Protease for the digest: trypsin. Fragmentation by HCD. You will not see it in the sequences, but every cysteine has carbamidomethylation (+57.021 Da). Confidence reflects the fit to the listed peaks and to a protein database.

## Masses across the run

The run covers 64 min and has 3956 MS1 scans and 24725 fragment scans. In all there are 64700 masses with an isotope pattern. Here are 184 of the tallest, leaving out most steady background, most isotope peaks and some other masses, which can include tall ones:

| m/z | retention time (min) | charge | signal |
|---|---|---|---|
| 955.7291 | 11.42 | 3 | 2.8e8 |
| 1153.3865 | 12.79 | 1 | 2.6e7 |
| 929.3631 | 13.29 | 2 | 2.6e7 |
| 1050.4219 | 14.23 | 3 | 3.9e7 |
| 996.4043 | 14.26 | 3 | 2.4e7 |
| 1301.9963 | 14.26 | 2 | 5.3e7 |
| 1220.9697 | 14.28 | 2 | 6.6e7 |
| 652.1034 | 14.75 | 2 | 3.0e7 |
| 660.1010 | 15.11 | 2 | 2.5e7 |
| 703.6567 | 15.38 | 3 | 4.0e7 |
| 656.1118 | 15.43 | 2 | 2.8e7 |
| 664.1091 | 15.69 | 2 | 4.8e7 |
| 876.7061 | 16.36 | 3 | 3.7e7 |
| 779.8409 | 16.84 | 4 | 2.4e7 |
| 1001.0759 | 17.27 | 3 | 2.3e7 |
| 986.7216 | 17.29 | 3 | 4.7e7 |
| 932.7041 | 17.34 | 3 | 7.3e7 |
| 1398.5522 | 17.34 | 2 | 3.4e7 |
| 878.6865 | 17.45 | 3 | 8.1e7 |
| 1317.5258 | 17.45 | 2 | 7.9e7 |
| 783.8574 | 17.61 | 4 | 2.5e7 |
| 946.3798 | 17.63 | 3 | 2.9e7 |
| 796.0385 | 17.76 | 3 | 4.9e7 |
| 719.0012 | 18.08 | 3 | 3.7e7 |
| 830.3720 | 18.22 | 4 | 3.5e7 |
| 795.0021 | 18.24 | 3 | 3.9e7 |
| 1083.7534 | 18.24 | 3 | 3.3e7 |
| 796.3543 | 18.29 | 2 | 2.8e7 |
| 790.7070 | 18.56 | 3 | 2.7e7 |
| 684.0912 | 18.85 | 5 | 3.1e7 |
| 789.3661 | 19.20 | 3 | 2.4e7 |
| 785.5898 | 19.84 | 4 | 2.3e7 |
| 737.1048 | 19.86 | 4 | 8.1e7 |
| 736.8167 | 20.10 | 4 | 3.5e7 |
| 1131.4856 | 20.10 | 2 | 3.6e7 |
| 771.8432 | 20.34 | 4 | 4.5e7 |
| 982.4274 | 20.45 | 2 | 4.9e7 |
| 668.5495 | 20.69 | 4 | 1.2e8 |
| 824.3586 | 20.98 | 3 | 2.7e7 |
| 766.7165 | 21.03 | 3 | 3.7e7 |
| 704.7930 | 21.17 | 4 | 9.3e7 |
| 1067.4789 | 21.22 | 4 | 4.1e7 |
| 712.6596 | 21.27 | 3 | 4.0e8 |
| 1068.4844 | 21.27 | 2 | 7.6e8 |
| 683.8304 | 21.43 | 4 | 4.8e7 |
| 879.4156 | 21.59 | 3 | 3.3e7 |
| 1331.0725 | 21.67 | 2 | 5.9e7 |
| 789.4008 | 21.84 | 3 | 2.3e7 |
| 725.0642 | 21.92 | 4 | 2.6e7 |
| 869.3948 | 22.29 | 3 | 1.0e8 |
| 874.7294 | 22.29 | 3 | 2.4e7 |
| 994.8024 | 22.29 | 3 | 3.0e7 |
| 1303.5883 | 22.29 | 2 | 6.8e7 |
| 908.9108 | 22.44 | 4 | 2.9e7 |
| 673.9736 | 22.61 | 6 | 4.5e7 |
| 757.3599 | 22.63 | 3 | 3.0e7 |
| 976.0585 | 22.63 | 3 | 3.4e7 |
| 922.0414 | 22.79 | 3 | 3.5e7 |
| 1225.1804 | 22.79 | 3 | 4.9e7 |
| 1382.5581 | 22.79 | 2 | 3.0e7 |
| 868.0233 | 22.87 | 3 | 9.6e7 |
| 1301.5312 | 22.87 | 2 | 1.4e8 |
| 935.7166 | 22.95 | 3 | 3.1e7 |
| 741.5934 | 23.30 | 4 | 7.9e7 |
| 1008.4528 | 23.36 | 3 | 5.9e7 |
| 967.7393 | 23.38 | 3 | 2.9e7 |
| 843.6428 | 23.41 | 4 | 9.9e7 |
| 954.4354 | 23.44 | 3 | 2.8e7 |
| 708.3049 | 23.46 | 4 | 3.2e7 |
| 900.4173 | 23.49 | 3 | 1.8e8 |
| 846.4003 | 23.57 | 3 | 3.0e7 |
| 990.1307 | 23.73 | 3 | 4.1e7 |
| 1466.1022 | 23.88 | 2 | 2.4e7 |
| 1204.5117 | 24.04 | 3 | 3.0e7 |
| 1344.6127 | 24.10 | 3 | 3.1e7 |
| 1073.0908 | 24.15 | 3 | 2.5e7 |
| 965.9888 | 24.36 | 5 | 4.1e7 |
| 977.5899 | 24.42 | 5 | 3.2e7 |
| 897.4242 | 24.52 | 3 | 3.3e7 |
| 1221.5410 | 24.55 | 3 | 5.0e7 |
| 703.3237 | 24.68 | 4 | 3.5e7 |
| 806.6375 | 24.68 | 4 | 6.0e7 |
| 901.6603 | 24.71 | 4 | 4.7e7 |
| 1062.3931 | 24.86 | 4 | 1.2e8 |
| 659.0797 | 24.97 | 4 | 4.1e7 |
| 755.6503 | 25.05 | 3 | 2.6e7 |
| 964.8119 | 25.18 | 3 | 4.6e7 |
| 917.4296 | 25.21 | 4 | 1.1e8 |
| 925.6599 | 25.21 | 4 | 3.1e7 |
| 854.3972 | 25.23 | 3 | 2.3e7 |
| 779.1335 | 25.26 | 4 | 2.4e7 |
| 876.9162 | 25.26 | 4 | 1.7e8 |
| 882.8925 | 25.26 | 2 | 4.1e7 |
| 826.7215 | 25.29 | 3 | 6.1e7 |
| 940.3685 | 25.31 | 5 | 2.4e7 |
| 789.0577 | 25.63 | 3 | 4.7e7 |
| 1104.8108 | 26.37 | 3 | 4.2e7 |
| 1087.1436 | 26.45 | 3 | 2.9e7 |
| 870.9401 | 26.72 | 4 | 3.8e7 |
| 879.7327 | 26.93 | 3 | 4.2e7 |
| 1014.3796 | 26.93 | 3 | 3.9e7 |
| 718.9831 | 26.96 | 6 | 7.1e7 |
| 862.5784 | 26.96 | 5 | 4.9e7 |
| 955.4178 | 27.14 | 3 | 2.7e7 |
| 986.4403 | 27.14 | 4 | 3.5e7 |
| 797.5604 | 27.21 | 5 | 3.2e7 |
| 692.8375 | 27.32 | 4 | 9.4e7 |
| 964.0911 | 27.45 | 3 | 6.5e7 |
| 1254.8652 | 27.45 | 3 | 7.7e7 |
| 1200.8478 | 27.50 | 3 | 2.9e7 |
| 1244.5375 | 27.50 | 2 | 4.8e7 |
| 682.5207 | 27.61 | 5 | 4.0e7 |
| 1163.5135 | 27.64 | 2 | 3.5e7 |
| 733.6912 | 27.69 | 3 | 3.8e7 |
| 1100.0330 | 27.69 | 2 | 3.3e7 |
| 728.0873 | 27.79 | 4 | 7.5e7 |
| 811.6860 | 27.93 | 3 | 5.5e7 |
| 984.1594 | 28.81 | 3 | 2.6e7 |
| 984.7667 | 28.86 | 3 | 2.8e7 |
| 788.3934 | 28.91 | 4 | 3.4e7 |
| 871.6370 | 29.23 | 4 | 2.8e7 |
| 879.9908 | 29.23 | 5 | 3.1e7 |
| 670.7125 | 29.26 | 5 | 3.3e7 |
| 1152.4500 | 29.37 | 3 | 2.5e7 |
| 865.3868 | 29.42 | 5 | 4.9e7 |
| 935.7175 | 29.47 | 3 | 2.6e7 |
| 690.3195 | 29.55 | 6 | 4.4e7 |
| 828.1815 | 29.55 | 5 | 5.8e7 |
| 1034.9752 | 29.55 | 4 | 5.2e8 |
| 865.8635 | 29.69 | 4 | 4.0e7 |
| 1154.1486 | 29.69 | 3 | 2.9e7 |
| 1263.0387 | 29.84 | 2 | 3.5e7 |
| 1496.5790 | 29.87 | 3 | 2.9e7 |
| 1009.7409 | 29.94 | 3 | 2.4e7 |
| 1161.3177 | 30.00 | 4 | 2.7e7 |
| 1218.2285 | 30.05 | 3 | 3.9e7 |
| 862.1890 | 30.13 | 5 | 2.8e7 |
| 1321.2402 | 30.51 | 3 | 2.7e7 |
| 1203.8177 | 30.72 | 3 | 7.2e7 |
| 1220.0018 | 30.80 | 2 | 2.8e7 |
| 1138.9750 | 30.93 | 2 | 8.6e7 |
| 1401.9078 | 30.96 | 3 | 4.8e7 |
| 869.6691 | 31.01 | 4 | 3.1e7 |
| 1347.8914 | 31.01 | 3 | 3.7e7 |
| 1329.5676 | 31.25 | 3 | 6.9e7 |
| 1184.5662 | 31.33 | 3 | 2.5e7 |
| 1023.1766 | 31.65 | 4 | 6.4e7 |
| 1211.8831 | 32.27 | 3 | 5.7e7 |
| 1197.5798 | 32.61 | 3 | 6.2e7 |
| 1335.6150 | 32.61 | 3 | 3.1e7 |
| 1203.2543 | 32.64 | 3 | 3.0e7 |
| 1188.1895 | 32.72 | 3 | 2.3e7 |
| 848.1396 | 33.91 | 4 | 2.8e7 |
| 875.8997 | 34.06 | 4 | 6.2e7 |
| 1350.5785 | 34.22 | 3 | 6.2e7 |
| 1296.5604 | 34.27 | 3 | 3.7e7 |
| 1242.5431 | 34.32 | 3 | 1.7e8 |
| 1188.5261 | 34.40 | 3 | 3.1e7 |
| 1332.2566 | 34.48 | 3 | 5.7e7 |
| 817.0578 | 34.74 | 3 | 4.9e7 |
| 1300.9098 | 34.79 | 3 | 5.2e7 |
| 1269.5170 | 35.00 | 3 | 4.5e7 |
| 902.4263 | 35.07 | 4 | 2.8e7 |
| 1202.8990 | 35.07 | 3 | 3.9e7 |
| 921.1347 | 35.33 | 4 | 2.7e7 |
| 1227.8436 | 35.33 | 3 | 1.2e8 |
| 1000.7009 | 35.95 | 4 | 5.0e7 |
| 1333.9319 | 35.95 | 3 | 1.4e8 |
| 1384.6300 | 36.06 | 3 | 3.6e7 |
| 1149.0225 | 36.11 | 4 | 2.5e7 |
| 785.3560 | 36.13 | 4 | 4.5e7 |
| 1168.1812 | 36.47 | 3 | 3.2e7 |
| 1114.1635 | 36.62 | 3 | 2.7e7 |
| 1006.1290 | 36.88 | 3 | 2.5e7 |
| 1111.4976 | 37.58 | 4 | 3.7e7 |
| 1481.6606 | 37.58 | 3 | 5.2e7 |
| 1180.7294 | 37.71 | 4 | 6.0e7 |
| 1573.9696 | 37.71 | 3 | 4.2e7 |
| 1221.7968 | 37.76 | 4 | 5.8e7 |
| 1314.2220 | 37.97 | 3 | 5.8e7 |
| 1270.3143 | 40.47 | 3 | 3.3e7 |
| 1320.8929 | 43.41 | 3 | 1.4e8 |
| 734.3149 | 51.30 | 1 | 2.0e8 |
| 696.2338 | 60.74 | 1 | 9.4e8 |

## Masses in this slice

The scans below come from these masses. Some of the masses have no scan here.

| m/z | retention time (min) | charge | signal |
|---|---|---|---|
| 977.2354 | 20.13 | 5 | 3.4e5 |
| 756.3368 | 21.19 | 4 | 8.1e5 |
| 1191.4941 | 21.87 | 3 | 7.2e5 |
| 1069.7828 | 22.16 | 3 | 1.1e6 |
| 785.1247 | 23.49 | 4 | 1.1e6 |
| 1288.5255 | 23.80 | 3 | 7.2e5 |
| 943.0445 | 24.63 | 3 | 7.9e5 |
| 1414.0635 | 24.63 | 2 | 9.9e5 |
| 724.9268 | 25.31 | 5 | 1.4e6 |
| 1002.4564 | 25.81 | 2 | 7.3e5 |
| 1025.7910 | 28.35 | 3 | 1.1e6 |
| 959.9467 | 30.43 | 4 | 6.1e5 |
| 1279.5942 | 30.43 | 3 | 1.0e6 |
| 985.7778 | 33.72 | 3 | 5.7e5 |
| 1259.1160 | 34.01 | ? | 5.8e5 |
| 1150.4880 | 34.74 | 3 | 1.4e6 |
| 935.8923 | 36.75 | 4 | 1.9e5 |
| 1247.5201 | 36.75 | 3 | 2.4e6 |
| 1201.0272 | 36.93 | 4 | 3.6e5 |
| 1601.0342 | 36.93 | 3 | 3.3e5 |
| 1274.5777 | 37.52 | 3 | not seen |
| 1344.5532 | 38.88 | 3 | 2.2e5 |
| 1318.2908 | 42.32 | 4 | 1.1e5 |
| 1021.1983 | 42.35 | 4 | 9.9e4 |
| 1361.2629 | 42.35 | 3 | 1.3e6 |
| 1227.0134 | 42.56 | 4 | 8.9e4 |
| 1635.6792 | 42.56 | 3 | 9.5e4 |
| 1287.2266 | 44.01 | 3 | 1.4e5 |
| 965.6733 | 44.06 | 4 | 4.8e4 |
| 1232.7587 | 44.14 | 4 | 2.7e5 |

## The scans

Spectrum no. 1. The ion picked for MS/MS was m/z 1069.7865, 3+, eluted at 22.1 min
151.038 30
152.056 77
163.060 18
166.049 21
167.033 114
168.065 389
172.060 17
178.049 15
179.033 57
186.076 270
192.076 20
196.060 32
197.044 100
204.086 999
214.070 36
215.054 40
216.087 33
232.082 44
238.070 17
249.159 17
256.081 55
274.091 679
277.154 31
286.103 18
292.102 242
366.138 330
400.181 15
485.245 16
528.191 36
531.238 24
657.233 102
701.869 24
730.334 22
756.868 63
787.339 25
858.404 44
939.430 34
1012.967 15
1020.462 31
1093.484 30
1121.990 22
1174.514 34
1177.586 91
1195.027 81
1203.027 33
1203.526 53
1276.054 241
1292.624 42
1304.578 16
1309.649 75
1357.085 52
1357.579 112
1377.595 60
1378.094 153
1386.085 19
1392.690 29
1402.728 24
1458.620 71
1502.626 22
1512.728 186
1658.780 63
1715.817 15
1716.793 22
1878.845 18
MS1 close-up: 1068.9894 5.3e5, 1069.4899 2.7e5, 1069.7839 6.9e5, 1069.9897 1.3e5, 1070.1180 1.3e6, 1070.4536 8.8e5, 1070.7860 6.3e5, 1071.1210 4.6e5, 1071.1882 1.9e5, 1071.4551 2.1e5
Identified fragments:
485.245	y4
277.154	b2 +YL
249.159	a2
168.065	HexNAc-2H2O
186.076	HexNAc-H2O
204.086	HexNAc
274.091	NeuAc-H2O
292.102	NeuAc
366.138	HexHexNAc
528.191	Hex2HexNAc
657.233	HexHexNAcNeuAc
756.868	Y1++
858.404	Y2++
939.430	Y3++
1020.462	Y4++
1309.649	Y0
1512.728	Y1
1658.780	Y1+Fuc
1715.817	Y2
Candidates, best first:
1) YLYLASN[+1897.6821]HSNK - 0.90

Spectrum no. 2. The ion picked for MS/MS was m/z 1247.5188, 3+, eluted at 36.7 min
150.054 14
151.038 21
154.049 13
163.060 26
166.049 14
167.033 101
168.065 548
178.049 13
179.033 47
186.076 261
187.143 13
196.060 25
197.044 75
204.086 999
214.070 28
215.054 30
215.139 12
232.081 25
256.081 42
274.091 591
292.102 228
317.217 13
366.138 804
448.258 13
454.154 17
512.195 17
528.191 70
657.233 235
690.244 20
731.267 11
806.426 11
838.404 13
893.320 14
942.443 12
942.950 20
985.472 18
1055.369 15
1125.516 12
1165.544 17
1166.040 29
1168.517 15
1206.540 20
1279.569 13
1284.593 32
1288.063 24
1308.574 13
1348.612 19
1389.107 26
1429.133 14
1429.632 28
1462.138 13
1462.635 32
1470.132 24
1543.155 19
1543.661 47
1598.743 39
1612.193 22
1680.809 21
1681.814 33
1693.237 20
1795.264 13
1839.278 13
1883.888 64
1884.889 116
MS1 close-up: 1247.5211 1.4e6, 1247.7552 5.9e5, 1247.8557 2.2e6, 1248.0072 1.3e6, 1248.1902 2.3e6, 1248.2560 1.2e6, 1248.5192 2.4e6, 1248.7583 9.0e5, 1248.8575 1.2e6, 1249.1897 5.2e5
Identified fragments:
317.217	y3 +GIK
448.258	y4 +M
806.426	y7 +NML
1168.517	y10 +SCD
215.139	b2 +TL
187.143	a2
168.065	HexNAc-2H2O
186.076	HexNAc-H2O
204.086	HexNAc
274.091	NeuAc-H2O
292.102	NeuAc
366.138	HexHexNAc
512.195	HexHexNAcFuc
528.191	Hex2HexNAc
657.233	HexHexNAcNeuAc
942.443	Y1++
1680.809	Y0
1883.888	Y1
942.950	Y1++ iso1
1681.814	Y0 iso1
1884.889	Y1 iso1
Candidates, best first:
1) TLLN[+2059.7349]ASCDNMLMGIK - 0.90

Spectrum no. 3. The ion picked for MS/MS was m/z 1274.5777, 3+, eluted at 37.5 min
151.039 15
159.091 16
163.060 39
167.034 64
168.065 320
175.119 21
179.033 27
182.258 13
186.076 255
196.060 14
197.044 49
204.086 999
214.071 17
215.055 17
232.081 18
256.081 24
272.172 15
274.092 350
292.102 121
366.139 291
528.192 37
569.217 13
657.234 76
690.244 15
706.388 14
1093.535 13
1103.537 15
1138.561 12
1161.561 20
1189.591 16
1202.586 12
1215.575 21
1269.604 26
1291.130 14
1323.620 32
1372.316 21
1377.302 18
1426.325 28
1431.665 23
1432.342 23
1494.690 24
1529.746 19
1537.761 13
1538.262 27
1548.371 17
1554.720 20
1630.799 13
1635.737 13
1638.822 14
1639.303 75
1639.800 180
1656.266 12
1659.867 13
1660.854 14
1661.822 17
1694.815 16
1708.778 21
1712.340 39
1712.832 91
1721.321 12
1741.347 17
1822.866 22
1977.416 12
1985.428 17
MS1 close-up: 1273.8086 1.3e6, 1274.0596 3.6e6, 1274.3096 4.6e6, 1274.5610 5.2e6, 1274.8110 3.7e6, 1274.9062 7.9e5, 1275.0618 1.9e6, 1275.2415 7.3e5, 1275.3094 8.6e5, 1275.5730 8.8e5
Identified fragments: none
Candidates, best first: unknown

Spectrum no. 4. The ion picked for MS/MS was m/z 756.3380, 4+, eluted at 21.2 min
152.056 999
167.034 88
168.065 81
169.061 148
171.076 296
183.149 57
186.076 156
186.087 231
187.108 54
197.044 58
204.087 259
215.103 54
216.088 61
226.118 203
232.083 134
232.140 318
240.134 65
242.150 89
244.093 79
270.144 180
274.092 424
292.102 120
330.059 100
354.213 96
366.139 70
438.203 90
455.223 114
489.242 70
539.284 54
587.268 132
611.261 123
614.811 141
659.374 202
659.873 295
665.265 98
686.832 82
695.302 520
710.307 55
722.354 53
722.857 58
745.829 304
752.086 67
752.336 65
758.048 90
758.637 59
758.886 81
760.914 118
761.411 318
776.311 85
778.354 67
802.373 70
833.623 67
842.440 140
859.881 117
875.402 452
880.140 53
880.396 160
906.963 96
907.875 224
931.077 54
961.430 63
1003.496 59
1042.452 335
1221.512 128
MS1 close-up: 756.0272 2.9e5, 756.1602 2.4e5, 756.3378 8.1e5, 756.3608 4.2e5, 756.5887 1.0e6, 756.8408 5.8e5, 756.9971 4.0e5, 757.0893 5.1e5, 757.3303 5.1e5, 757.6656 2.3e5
Identified fragments:
232.140	y2 +GR
665.265	y6
778.354	y7 +L
875.402	y8 +P
438.203	y8++
1003.496	y9 +K
614.811	y11++ +PQ
686.832	y13++ +GS
722.354	y14++ +A
802.373	y15++ +C
859.881	y16++ +D
215.103	b2 +VD
710.307	b12++
931.077	b25+++
187.108	a2
752.086	precursor-NH3++++
722.857	y14++ iso1
752.336	precursor-NH3++++ iso1
Candidates, best first:
1) VDQDKDKDCSLDCAGSPQKPLCASDGR - 0.90

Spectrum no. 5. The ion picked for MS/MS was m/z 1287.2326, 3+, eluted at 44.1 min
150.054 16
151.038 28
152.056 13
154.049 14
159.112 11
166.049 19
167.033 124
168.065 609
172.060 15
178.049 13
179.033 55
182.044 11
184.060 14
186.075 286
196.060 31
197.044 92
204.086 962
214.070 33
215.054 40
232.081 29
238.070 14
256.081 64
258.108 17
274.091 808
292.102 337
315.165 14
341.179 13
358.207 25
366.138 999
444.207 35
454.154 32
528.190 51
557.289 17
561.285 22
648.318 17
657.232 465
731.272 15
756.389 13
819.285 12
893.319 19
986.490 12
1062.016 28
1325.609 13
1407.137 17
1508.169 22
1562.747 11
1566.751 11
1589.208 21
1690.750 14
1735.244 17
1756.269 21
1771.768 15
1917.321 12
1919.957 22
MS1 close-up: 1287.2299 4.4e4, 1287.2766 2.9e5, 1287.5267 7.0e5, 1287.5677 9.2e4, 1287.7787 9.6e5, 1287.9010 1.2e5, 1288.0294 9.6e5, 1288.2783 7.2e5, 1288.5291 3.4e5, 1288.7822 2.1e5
Identified fragments:
358.207	y3 +PNK
315.165	b3 +SVQ
444.207	b4 +E
557.289	b5 +I
756.389	b7 +QA
1562.747	b13
341.179	y3-NH3
986.490	b9-H2O
159.112	a2
168.065	HexNAc-2H2O
186.075	HexNAc-H2O
204.086	HexNAc
366.138	HexHexNAc
528.190	Hex2HexNAc
1062.016	Y1++
1325.609	Y4++
1919.957	Y0
258.108	internal QE
Candidates, best first:
1) SVQEIQATFFYFTPNK with an N-glycan of about 1940 Da, composition not settled - 0.90

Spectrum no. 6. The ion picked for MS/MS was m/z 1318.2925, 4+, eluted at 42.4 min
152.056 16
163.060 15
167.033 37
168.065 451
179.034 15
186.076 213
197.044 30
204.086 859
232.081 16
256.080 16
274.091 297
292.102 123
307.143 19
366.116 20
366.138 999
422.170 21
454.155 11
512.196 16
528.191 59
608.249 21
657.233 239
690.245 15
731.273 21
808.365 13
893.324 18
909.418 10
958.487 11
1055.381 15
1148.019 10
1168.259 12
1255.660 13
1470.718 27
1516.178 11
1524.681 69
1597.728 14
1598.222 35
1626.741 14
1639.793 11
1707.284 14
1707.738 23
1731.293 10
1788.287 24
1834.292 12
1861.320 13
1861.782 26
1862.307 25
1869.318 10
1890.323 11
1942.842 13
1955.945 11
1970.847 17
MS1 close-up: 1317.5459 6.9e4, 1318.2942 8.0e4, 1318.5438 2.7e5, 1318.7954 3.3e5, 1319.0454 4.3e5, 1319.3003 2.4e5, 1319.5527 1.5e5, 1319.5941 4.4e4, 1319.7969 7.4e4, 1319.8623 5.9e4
Identified fragments:
307.143	y2 +CK
422.170	y3 +D
608.249	y4 +W
808.365	y6 +SL
909.418	y7 +T
168.065	HexNAc-2H2O
186.076	HexNAc-H2O
204.086	HexNAc
274.091	NeuAc-H2O
292.102	NeuAc
366.138	HexHexNAc
512.196	HexHexNAcFuc
528.191	Hex2HexNAc
657.233	HexHexNAcNeuAc
1524.681	Y1++
1597.728	Y1+Fuc++
1788.287	Y4++
1869.318	Y5++
1598.222	Y1+Fuc++ iso1
Candidates, best first:
1) IQATNTWLFLSSCNGN[+2424.8671]ETSLWDCK - 0.90

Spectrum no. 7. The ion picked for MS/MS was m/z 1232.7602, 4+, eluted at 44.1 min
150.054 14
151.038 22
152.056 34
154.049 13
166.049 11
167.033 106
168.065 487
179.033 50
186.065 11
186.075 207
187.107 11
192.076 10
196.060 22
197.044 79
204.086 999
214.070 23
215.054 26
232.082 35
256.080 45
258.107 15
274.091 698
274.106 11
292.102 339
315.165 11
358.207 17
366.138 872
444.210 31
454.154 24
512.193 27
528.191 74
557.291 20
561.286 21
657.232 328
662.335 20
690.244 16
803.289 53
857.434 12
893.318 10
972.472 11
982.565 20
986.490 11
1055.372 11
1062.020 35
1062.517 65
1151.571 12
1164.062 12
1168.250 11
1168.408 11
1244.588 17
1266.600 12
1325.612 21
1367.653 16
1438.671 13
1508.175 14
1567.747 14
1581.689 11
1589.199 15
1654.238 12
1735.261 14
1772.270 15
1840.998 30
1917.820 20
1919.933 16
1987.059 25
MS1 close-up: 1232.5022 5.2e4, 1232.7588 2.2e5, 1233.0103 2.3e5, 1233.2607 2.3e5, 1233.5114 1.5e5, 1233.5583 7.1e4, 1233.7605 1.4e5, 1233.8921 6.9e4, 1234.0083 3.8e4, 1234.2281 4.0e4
Identified fragments:
358.207	y3 +PNK
187.107	b2 +SV
315.165	b3 +Q
444.210	b4 +E
557.291	b5 +I
857.434	b8 +QAT
1151.571	b10 +FF
986.490	b9-H2O
168.065	HexNAc-2H2O
186.075	HexNAc-H2O
204.086	HexNAc
274.091	NeuAc-H2O
292.102	NeuAc
366.138	HexHexNAc
512.193	HexHexNAcFuc
528.191	Hex2HexNAc
657.232	HexHexNAcNeuAc
1062.020	Y1++
1244.588	Y3++
1325.612	Y4++
1919.933	Y0
258.107	internal QE
1062.517	Y1++ iso1
Candidates, best first:
1) SVQEIQATFFYFTPN[+3007.0580]K selected as M+1 - 0.90

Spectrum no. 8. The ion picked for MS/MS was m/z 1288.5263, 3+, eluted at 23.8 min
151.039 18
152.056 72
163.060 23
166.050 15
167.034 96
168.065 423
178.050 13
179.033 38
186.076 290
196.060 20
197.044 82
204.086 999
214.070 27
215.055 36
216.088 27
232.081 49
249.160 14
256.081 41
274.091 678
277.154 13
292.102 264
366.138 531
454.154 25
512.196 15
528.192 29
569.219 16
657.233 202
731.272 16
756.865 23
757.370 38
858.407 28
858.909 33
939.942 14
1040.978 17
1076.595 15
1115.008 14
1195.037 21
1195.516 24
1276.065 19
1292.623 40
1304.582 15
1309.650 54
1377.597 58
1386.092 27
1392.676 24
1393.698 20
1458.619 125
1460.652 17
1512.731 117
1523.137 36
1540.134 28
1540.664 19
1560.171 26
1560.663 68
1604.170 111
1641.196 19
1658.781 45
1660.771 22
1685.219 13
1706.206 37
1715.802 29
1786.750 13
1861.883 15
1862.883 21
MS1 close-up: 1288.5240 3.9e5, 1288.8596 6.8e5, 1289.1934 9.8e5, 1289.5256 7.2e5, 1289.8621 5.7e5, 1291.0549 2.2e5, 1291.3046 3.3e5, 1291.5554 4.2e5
Identified fragments:
757.370	y7
277.154	b2 +YL
249.160	a2
168.065	HexNAc-2H2O
186.076	HexNAc-H2O
204.086	HexNAc
274.091	NeuAc-H2O
292.102	NeuAc
366.138	HexHexNAc
512.196	HexHexNAcFuc
528.192	Hex2HexNAc
657.233	HexHexNAcNeuAc
756.865	Y1++
858.407	Y2++
1309.650	Y0
1512.731	Y1
1658.781	Y1+Fuc
1715.802	Y2
1861.883	Y2+Fuc
858.909	Y2++ iso1
1862.883	Y2+Fuc iso1
Candidates, best first:
1) YLYLASN[+2553.9097]HSNK - 0.90

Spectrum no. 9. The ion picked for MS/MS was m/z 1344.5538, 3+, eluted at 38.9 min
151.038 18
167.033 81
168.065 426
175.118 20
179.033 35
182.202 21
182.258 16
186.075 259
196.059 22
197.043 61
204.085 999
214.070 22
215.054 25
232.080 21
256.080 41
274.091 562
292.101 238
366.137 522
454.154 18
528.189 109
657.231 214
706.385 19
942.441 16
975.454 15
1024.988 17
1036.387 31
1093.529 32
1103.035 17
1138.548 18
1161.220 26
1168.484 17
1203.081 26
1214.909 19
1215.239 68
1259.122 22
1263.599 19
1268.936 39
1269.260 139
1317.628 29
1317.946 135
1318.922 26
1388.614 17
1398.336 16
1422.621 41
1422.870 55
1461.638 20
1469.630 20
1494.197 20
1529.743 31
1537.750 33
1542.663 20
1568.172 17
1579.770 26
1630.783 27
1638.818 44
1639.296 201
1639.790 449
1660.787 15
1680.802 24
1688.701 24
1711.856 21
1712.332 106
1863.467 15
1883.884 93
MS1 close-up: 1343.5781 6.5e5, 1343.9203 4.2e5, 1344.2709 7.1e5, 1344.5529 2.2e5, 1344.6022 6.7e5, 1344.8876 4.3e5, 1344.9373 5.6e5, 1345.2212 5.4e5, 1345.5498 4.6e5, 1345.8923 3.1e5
Identified fragments: none
Candidates, best first: none found

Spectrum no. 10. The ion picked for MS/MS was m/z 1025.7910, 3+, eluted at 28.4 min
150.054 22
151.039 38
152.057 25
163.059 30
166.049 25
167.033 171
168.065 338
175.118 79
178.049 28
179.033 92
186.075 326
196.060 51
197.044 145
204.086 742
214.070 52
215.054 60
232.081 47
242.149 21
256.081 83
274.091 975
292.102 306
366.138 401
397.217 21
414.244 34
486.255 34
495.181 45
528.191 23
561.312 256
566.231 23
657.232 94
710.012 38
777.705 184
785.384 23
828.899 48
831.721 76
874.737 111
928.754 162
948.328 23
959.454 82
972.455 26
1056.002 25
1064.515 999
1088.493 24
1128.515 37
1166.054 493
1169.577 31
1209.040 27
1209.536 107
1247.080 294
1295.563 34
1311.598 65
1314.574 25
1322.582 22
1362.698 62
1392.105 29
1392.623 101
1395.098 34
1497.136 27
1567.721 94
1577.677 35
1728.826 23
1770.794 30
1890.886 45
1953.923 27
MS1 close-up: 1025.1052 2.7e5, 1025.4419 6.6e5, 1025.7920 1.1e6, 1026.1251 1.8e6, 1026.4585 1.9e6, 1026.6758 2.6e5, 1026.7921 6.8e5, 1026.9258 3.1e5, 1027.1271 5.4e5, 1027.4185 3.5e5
Identified fragments:
175.118	y1 +R
414.244	y4 +PAA
561.312	y5 +F
959.454	y9
1088.493	y10 +E
785.384	y14++
828.899	y15++ +S
972.455	y18++ +GTE
242.149	b3 +LAG
1169.577	b11
1567.721	b15
1953.923	b19
397.217	y4-NH3
168.065	HexNAc-2H2O
186.075	HexNAc-H2O
204.086	HexNAc
274.091	NeuAc-H2O
292.102	NeuAc
366.138	HexHexNAc
657.232	HexHexNAcNeuAc
710.012	Y0+++
777.705	Y1+++
1064.515	Y0++
1166.054	Y1++
Candidates, best first:
1) LAGTESPVREEPGEDFPAAR + O-linked sugar of composition HexNAc1Hex1NeuAc2 (+947.323 Da) (site open) - 0.90

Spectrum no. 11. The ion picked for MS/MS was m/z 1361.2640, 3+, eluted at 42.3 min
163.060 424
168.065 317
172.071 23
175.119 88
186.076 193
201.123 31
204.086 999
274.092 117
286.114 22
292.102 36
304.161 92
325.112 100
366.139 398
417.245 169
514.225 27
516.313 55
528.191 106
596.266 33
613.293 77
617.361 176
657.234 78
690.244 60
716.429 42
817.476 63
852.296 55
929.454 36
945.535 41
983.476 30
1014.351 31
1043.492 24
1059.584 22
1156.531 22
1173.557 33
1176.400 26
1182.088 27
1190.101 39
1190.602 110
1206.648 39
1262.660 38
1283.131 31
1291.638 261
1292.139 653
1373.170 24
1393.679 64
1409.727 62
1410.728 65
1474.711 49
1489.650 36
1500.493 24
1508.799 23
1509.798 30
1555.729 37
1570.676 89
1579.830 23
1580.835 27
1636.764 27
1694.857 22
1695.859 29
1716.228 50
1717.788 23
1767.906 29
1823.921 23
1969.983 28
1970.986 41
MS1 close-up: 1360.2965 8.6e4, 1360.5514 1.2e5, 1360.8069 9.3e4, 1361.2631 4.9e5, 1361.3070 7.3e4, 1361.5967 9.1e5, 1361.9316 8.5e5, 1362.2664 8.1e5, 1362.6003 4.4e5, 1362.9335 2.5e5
Identified fragments:
175.119	y1 +R
304.161	y2 +E
417.245	y3 +I
516.313	y4 +V
617.361	y5 +T
716.429	y6 +V
817.476	y7 +T
945.535	y8 +Q
1059.584	y9 +N
1206.648	y10 +F
514.225	b5
613.293	b6 +V
1173.557	b11
596.266	b6-NH3
1156.531	b11-NH3
201.123	a2
168.065	HexNAc-2H2O
186.076	HexNAc-H2O
204.086	HexNAc
366.139	HexHexNAc
528.191	Hex2HexNAc
1190.101	Y0++
1291.638	Y1++
172.071	internal NG
286.114	internal NGN
1292.139	Y1++ iso1
Candidates, best first:
1) DLNGNVFQDAVFNQTVTVIER, glycosylated (about 1703 Da of glycan, composition uncertain) - 0.90

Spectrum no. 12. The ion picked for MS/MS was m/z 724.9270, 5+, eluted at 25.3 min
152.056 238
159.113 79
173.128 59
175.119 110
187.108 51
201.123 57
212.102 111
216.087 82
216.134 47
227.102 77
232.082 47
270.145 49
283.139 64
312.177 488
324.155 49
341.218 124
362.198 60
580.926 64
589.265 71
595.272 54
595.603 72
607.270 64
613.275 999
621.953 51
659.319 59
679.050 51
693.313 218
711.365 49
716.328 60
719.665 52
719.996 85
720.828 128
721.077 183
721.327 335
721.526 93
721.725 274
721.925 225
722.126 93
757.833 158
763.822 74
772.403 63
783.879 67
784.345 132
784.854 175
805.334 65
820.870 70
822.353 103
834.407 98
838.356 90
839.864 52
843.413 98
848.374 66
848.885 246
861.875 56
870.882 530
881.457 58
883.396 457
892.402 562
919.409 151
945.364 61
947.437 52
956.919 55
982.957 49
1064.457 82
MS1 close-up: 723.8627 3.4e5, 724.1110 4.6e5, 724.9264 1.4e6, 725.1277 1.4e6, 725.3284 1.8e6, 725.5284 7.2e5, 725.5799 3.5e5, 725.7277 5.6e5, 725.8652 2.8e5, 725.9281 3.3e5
Identified fragments:
175.119	y1 +R
312.177	y2 +H
362.198	y6++
881.457	y8 +GT
693.313	y13++
757.833	y14++ +E
822.353	y15++ +E
870.882	y16++ +P
580.926	y16+++
919.409	y17++ +P
613.275	y17+++
216.134	b2 +KS
945.364	b8
784.854	b14++
848.885	b16++ +AG
892.402	b17++ +S
595.272	b17+++
861.875	y16-H2O++
843.413	b17-H3PO4++
883.396	b17-H2O++
721.327	precursor-H2O^5
721.526	precursor-NH3^5
159.113	internal VS-CO
187.108	internal VS
227.102	internal PE
270.145	internal TPA
324.155	internal PPE
595.603	b17+++ iso1
721.725	precursor-NH3^5 iso1
721.925	precursor-NH3^5 iso2
722.126	precursor-NH3^5 iso3
Candidates, best first:
1) KSS[+79.9663]FNVSDVARPEAAGSPPEEGGCTEGTPAKDHR - 0.45
2) KSSFNVS[+79.9663]DVARPEAAGSPPEEGGCTEGTPAKDHR - 0.30
3) KS[+79.9663]SFNVSDVARPEAAGSPPEEGGCTEGTPAKDHR - 0.10
4) other - 0.15
The doubt is over which residue is modified.

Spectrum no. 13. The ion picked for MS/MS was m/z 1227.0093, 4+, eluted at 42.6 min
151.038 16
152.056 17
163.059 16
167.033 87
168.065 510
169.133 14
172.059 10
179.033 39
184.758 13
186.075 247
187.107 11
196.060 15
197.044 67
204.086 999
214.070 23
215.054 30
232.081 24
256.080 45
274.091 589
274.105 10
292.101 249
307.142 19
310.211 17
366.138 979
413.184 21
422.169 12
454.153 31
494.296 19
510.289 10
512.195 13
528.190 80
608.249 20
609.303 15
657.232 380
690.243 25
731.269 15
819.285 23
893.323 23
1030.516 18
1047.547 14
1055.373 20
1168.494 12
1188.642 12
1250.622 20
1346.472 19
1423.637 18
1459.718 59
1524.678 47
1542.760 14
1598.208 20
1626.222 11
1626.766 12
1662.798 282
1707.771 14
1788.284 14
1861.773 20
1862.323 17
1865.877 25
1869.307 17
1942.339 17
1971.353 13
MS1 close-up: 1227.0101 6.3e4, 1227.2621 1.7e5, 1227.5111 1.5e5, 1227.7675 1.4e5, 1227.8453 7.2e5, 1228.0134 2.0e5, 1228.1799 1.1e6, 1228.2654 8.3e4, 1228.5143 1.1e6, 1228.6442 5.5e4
Identified fragments: none
Candidates, best first: no confident match

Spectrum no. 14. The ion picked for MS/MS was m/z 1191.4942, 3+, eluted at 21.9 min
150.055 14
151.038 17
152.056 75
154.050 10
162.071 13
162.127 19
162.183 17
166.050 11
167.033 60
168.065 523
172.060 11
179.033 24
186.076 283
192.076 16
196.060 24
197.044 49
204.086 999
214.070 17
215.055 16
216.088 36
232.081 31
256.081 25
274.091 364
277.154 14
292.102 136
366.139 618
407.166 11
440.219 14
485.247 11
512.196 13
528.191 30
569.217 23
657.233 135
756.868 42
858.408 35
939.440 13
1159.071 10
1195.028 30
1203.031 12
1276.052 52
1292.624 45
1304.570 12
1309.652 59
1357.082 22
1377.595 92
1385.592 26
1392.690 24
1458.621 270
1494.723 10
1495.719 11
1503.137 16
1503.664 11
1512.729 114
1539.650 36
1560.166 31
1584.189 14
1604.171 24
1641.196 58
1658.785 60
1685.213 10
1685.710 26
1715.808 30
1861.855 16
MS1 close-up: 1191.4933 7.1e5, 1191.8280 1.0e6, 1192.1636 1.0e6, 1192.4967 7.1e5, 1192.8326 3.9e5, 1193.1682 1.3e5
Identified fragments:
485.247	y4
277.154	b2 +YL
440.219	b3 +Y
168.065	HexNAc-2H2O
186.076	HexNAc-H2O
204.086	HexNAc
274.091	NeuAc-H2O
292.102	NeuAc
366.139	HexHexNAc
512.196	HexHexNAcFuc
528.191	Hex2HexNAc
657.233	HexHexNAcNeuAc
756.868	Y1++
858.408	Y2++
939.440	Y3++
1309.652	Y0
1512.729	Y1
1658.785	Y1+Fuc
1715.808	Y2
1861.855	Y2+Fuc
Candidates, best first:
1) YLYLASN[+2262.8143]HSNK - 0.90

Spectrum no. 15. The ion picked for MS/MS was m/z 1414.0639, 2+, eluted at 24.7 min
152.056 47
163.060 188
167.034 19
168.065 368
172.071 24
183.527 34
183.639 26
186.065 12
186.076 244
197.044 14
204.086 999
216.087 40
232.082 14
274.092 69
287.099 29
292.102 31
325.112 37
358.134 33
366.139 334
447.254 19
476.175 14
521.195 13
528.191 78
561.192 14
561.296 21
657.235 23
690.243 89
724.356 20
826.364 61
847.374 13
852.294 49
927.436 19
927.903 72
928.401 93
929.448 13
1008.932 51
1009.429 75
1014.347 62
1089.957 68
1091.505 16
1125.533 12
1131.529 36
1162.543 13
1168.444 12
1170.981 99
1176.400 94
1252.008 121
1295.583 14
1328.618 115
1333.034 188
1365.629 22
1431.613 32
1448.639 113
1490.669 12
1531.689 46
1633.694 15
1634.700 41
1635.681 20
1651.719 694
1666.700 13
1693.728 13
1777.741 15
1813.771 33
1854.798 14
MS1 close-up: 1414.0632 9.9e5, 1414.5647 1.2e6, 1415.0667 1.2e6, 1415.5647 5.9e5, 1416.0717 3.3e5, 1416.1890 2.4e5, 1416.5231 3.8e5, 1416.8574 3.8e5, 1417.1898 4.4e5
Identified fragments:
447.254	y4
561.296	y5 +N
724.356	y6 +Y
1091.505	y9 +YGF
1162.543	y10 +A
172.071	b2 +NG
287.099	b3 +D
358.134	b4 +A
521.195	b5 +Y
561.192	b6-NH3
168.065	HexNAc-2H2O
186.076	HexNAc-H2O
204.086	HexNAc
366.139	HexHexNAc
528.191	Hex2HexNAc
826.364	Y1++
927.903	Y2++
1008.932	Y3++
1089.957	Y4++
1170.981	Y5++
1448.639	Y0
1651.719	Y1
1854.798	Y2
928.401	Y2++ iso1
1009.429	Y3++ iso1
Candidates, best first:
1) NGDAYGFYNNSVK plus an N-glycan near 1378 Da; its composition is open - 0.90

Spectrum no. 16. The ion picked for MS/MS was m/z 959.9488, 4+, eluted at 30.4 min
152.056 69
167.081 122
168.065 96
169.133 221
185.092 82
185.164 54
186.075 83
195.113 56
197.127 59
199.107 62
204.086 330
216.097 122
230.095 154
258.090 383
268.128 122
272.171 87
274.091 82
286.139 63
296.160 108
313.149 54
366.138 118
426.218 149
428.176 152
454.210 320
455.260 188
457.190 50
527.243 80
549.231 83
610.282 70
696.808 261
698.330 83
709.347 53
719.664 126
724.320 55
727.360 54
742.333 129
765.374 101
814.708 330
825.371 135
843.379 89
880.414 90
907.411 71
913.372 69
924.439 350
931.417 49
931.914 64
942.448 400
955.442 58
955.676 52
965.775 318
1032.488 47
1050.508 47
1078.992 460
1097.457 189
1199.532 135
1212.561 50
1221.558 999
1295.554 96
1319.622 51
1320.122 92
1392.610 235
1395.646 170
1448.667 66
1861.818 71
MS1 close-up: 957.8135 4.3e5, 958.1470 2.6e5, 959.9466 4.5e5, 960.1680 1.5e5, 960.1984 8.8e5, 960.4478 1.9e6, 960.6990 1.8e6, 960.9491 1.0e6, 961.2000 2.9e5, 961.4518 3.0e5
Identified fragments:
272.171	y2 +PR
913.372	y7
457.190	y7++
1097.457	y9 +PS
549.231	y9++
1295.554	y11 +PT
1392.610	y12 +P
696.808	y12++
1861.818	y17
931.417	y17++
1078.992	y20++ +PPT
719.664	y20+++
1221.558	y23++ +PST
814.708	y23+++
1319.622	y25++ +PV
965.775	y27+++ +PC
1032.488	y29+++ +TV
216.097	b2 +TN
313.149	b3 +P
742.333	b7
843.379	b8 +T
942.448	b9 +V
1199.532	b11 +PC
1395.646	b13 +PV
1212.561	y23-H2O++
724.320	b7-H2O
825.371	b8-H2O
924.439	b9-H2O
955.442	precursor-H2O++++
167.081	internal PS-H2O
169.133	internal VP-CO
185.092	internal PS
195.113	internal PP
197.127	internal VP
199.107	internal TP
230.095	internal PC-CO
258.090	internal PC
268.128	internal PST-H2O
286.139	internal PST
296.160	internal TPP
428.176	internal PSQD
454.210	internal VPCP
527.243	internal PSQDV
931.914	y17++ iso1
1320.122	y25++ iso1
Candidates, best first:
1) TNPSQDVTVPCPVPSTPPTPSPSTPPTPSPSCCHPR - 0.90

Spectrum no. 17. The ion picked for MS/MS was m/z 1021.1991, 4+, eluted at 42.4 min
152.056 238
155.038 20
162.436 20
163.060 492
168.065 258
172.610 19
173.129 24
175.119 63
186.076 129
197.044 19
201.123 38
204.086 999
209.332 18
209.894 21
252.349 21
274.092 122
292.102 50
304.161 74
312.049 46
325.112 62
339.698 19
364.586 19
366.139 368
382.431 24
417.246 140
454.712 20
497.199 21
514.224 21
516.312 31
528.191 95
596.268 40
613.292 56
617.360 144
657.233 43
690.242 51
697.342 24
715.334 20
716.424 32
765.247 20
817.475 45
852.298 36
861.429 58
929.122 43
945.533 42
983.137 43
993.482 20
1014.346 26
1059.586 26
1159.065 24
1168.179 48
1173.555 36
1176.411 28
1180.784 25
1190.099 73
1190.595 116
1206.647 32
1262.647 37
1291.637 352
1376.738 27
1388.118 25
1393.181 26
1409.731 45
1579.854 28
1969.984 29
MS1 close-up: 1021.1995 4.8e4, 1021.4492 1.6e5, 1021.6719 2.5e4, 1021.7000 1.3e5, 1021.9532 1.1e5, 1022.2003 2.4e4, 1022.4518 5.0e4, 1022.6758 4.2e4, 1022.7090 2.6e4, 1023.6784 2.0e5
Identified fragments:
175.119	y1 +R
304.161	y2 +E
417.246	y3 +I
516.312	y4 +V
617.360	y5 +T
716.424	y6 +V
817.475	y7 +T
945.533	y8 +Q
1059.586	y9 +N
1206.647	y10 +F
1376.738	y12 +AV
514.224	b5
613.292	b6 +V
1173.555	b11
497.199	b5-NH3
596.268	b6-NH3
201.123	a2
168.065	HexNAc-2H2O
186.076	HexNAc-H2O
204.086	HexNAc
366.139	HexHexNAc
528.191	Hex2HexNAc
861.429	Y1+++
929.122	Y2+++
983.137	Y3+++
1190.099	Y0++
1291.637	Y1++
1393.181	Y2++
1190.595	Y0++ iso1
Candidates, best first:
1) DLNGNVFQDAVFNQTVTVIER plus an N-glycan near 1703 Da; its composition is open - 0.90

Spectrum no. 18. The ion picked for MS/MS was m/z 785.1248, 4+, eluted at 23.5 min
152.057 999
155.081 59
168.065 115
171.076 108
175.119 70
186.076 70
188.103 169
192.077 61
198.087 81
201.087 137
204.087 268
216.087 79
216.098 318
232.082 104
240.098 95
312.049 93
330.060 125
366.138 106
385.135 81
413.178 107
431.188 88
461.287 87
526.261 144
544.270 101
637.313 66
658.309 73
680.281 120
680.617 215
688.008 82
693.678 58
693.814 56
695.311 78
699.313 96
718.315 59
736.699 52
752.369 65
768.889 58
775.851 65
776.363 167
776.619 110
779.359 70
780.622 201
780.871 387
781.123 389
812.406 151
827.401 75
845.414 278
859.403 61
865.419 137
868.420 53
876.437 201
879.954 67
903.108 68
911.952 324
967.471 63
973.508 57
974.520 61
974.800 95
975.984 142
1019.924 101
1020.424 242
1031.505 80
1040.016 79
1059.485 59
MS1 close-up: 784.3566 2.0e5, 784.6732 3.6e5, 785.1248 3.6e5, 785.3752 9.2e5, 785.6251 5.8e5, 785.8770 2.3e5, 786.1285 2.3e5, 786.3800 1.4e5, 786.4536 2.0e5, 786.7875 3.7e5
Identified fragments:
461.287	y3 +WKK
845.414	y7
973.508	y8 +K
768.889	y13++
812.406	y14++ +S
876.437	y15++ +Q
911.952	y16++ +A
975.984	y17++ +Q
1040.016	y18++ +Q
693.678	y18+++
827.401	y22+++
865.419	y23+++ +N
903.108	y24+++ +I
974.800	y26+++ +NT
216.098	b2 +NT
431.188	b4 +NT
544.270	b5 +I
658.309	b6 +N
1059.485	b10
879.954	y16-CH4SO++
967.471	y17-NH3++
1031.505	y18-NH3++
198.087	b2-H2O
413.178	b4-H2O
526.261	b5-H2O
188.103	a2
780.622	precursor-H2O++++
780.871	precursor-NH3++++
155.081	internal PG
385.135	internal PGDD
699.313	internal PGDDWK
781.123	precursor-NH3++++ iso1
974.520	y8 iso1
Candidates, best first:
1) NTNTINN[+0.9840]GTQQQAQSM[+15.9949]TTTIKPGDDWKK - 0.75
2) NTNTIN[+0.9840]NGTQQQAQSM[+15.9949]TTTIKPGDDWKK - 0.05
3) other - 0.20
The doubt is over which residue is modified.

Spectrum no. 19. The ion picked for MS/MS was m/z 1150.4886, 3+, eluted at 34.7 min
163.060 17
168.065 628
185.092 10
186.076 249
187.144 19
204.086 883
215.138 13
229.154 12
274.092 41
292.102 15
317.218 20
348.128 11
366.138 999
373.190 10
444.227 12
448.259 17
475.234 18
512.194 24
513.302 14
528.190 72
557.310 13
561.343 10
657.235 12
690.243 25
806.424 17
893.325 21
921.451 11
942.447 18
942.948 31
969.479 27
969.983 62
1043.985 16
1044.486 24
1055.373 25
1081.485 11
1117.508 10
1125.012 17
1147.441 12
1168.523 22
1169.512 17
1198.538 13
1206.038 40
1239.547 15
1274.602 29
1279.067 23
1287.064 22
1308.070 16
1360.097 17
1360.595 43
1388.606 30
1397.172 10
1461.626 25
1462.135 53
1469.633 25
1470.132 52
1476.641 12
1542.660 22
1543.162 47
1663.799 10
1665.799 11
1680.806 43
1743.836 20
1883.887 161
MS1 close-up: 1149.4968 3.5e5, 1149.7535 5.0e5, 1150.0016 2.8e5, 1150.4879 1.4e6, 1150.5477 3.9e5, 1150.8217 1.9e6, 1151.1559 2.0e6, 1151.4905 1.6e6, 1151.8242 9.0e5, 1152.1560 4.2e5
Identified fragments:
317.218	y3 +GIK
448.259	y4 +M
561.343	y5 +L
806.424	y7 +NM
921.451	y8 +D
1081.485	y9 +C
1168.523	y10 +S
1239.547	y11 +A
215.138	b2 +TL
513.302	b5 +LNA
187.144	a2
168.065	HexNAc-2H2O
186.076	HexNAc-H2O
204.086	HexNAc
366.138	HexHexNAc
512.194	HexHexNAcFuc
528.190	Hex2HexNAc
942.447	Y1++
1043.985	Y2++
1125.012	Y3++
1206.038	Y4++
1287.064	Y5++
1680.806	Y0
1883.887	Y1
942.948	Y1++ iso1
1044.486	Y2++ iso1
Candidates, best first:
1) TLLNASCDNMLMGIK with an N-glycan of about 1769 Da, composition not settled - 0.90

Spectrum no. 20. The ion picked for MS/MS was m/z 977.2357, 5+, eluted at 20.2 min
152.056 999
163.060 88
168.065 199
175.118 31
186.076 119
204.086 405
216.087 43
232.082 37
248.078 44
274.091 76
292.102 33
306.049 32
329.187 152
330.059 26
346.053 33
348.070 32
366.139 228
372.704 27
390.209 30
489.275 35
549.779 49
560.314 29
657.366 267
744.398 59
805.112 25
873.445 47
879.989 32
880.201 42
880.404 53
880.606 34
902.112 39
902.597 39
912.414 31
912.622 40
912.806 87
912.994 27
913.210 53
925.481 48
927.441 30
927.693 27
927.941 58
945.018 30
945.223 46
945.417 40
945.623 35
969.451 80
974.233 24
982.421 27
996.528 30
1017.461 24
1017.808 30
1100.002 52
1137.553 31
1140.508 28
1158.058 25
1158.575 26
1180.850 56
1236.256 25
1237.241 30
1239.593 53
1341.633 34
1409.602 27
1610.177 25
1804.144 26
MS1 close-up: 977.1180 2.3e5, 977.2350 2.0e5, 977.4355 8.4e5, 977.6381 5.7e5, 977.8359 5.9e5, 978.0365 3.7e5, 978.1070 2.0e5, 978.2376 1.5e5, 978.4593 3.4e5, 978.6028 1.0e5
Identified fragments: none
Candidates, best first: none found

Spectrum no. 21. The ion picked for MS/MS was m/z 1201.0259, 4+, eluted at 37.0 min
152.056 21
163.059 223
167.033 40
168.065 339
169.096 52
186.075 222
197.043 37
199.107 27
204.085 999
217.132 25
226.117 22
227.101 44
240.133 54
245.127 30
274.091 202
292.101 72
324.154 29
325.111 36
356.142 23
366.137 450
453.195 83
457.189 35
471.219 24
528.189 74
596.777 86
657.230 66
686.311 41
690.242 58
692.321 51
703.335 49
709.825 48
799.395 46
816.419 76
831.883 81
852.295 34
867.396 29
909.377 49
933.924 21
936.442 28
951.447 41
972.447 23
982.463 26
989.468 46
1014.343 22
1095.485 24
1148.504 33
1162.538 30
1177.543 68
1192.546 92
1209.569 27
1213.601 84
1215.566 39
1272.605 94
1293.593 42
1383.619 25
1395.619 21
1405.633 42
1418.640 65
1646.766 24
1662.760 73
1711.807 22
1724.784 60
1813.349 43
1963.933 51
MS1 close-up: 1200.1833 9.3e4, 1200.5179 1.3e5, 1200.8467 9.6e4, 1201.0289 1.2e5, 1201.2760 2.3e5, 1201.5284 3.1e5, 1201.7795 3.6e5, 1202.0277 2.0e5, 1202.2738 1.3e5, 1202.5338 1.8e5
Identified fragments:
989.468	y10
1215.566	y12 +PE
703.335	b7
816.419	b8 +L
1272.605	b12
1724.784	b16
1963.933	b19 +PAA
972.447	y10-NH3
686.311	b7-NH3
799.395	b8-NH3
168.065	HexNAc-2H2O
186.075	HexNAc-H2O
204.085	HexNAc
366.137	HexHexNAc
528.189	Hex2HexNAc
1711.807	Y0++
1813.349	Y1++
169.096	internal PA
199.107	internal PT
217.132	internal PF-CO
227.101	internal EP
240.133	internal PAA
245.127	internal PF
324.154	internal EPP
356.142	internal EEP
453.195	internal EEPP
457.189	internal PTEE
471.219	internal PFPE
Candidates, best first:
1) FLDNGGVLPTEEPPEEPAAPFPEPPANSTMGSK plus an N-glycan near 1378 Da; its composition is open - 0.90

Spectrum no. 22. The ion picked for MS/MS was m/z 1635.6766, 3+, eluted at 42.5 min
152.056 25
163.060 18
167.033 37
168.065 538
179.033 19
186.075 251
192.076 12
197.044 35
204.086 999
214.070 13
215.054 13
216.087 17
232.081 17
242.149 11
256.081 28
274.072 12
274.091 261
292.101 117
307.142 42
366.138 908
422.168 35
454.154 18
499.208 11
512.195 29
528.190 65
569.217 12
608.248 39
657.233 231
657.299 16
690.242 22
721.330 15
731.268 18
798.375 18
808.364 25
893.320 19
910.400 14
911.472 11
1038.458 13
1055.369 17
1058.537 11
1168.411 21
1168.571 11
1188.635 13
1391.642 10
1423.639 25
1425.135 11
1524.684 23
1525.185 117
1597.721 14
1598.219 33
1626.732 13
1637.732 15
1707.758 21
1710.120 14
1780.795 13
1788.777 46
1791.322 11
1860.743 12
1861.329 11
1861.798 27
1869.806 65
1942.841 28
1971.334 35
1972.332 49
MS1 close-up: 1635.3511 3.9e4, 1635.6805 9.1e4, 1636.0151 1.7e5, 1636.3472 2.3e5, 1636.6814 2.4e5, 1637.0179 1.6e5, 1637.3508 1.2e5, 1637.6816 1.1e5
Identified fragments:
307.142	y2 +CK
422.168	y3 +D
608.248	y4 +W
721.330	y5 +L
808.364	y6 +S
1038.458	y8 +ET
242.149	b2 +IQ
1188.635	b10
798.375	b7-NH3
168.065	HexNAc-2H2O
186.075	HexNAc-H2O
204.086	HexNAc
274.091	NeuAc-H2O
292.101	NeuAc
366.138	HexHexNAc
512.195	HexHexNAcFuc
528.190	Hex2HexNAc
657.233	HexHexNAcNeuAc
1524.684	Y1++
1597.721	Y1+Fuc++
1598.219	Y1+Fuc++ iso1
Candidates, best first:
1) IQATNTWLFLSSCNGN[+2059.7349]ETSLWDCK - 0.90

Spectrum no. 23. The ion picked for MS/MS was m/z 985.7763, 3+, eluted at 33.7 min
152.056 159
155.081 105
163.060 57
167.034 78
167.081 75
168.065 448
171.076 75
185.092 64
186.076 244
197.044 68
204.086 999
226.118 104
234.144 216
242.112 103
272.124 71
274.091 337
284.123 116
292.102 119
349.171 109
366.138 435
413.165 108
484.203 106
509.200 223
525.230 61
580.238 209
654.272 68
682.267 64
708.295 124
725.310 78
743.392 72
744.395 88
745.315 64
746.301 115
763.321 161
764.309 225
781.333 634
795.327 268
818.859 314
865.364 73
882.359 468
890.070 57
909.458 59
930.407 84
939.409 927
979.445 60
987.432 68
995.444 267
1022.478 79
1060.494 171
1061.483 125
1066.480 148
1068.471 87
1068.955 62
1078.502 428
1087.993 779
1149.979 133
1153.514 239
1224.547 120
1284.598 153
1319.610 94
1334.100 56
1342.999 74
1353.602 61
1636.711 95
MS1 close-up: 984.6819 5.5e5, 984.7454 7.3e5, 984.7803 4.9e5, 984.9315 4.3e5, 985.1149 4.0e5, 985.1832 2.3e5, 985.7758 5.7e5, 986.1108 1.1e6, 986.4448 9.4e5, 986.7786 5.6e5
Identified fragments:
234.144	y2 +SK
349.171	y3 +D
509.200	y4 +C
580.238	y5 +A
708.295	y6 +Q
795.327	y7 +S
882.359	y8 +S
995.444	y9 +L
1066.480	y10 +A
1153.514	y11 +S
1224.547	y12 +A
1353.602	y13 +E
1636.711	y16 +PGE
818.859	y16++
939.409	y19++ +PGS
1087.993	y22++ +PSL
682.267	b6
781.333	b7 +V
1078.502	b10 +PSL
1319.610	b13 +PGS
525.230	y10-NH3++
930.407	y19-H2O++
987.432	y20-NH3++
171.076	b2-H2O
272.124	b3-H2O
763.321	b7-H2O
764.309	b7-NH3
1060.494	b10-H2O
1061.483	b10-NH3
654.272	a6
155.081	internal PG
167.081	internal PS-H2O
185.092	internal PS
242.112	internal PGS
284.123	internal PGE
413.165	internal PGEE
484.203	internal PGEEA
Candidates, best first:
1) TSTYDNVPSLPGSPGEEASALSSQACDSK - 0.99

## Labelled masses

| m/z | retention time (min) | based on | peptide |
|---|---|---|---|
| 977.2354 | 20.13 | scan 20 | unassigned |
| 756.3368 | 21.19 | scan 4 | VDQDKDKDCSLDCAGSPQKPLCASDGR |
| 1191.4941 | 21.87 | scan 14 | YLYLASN[+2262.8143]HSNK |
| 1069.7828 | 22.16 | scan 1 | YLYLASN[+1897.6821]HSNK |
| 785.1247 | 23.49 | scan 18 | NTNTINN[+0.9840]GTQQQAQSM[+15.9949]TTTIKPGDDWKK (site uncertain) |
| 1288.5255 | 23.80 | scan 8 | YLYLASN[+2553.9097]HSNK |
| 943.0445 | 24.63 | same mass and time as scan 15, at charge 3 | NGDAYGFYNNSVK plus an N-glycan near 1378 Da; its composition is open |
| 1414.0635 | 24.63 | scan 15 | NGDAYGFYNNSVK carrying about 1378 Da of N-glycan of unsettled composition |
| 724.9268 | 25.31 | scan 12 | KSS[+79.9663]FNVSDVARPEAAGSPPEEGGCTEGTPAKDHR (site uncertain) |
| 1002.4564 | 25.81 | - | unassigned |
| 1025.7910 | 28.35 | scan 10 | LAGTESPVREEPGEDFPAAR with O-linked sugar of composition HexNAc1Hex1NeuAc2 (+947.323 Da); the site is not settled |
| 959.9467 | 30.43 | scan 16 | TNPSQDVTVPCPVPSTPPTPSPSTPPTPSPSCCHPR |
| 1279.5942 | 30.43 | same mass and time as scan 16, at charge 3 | TNPSQDVTVPCPVPSTPPTPSPSTPPTPSPSCCHPR |
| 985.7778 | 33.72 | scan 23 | TSTYDNVPSLPGSPGEEASALSSQACDSK |
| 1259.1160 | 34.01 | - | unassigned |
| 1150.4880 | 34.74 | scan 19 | TLLNASCDNMLMGIK plus an N-glycan near 1769 Da; its composition is open |
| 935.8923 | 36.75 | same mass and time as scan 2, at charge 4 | TLLN[+2059.7349]ASCDNMLMGIK |
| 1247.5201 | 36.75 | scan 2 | TLLN[+2059.7349]ASCDNMLMGIK |
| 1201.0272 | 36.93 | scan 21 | FLDNGGVLPTEEPPEEPAAPFPEPPANSTMGSK plus an N-glycan near 1378 Da; its composition is open |
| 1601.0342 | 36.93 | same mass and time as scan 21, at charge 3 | FLDNGGVLPTEEPPEEPAAPFPEPPANSTMGSK with an N-glycan of about 1378 Da, composition not settled |
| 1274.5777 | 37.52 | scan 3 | unassigned |
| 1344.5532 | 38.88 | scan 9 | unassigned |
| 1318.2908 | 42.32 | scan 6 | IQATNTWLFLSSCNGN[+2424.8671]ETSLWDCK |
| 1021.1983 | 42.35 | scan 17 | DLNGNVFQDAVFNQTVTVIER, glycosylated (about 1703 Da of glycan, composition uncertain) |
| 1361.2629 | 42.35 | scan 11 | DLNGNVFQDAVFNQTVTVIER, glycosylated (about 1703 Da of glycan, composition uncertain) |
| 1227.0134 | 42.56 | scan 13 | unassigned |
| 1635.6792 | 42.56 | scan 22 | IQATNTWLFLSSCNGN[+2059.7349]ETSLWDCK |
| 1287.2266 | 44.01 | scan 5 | SVQEIQATFFYFTPNK, glycosylated (about 1940 Da of glycan, composition uncertain) |
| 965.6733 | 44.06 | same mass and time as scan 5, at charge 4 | SVQEIQATFFYFTPNK with an N-glycan of about 1940 Da, composition not settled |
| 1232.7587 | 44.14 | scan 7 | SVQEIQATFFYFTPN[+3007.0580]K selected as M+1 |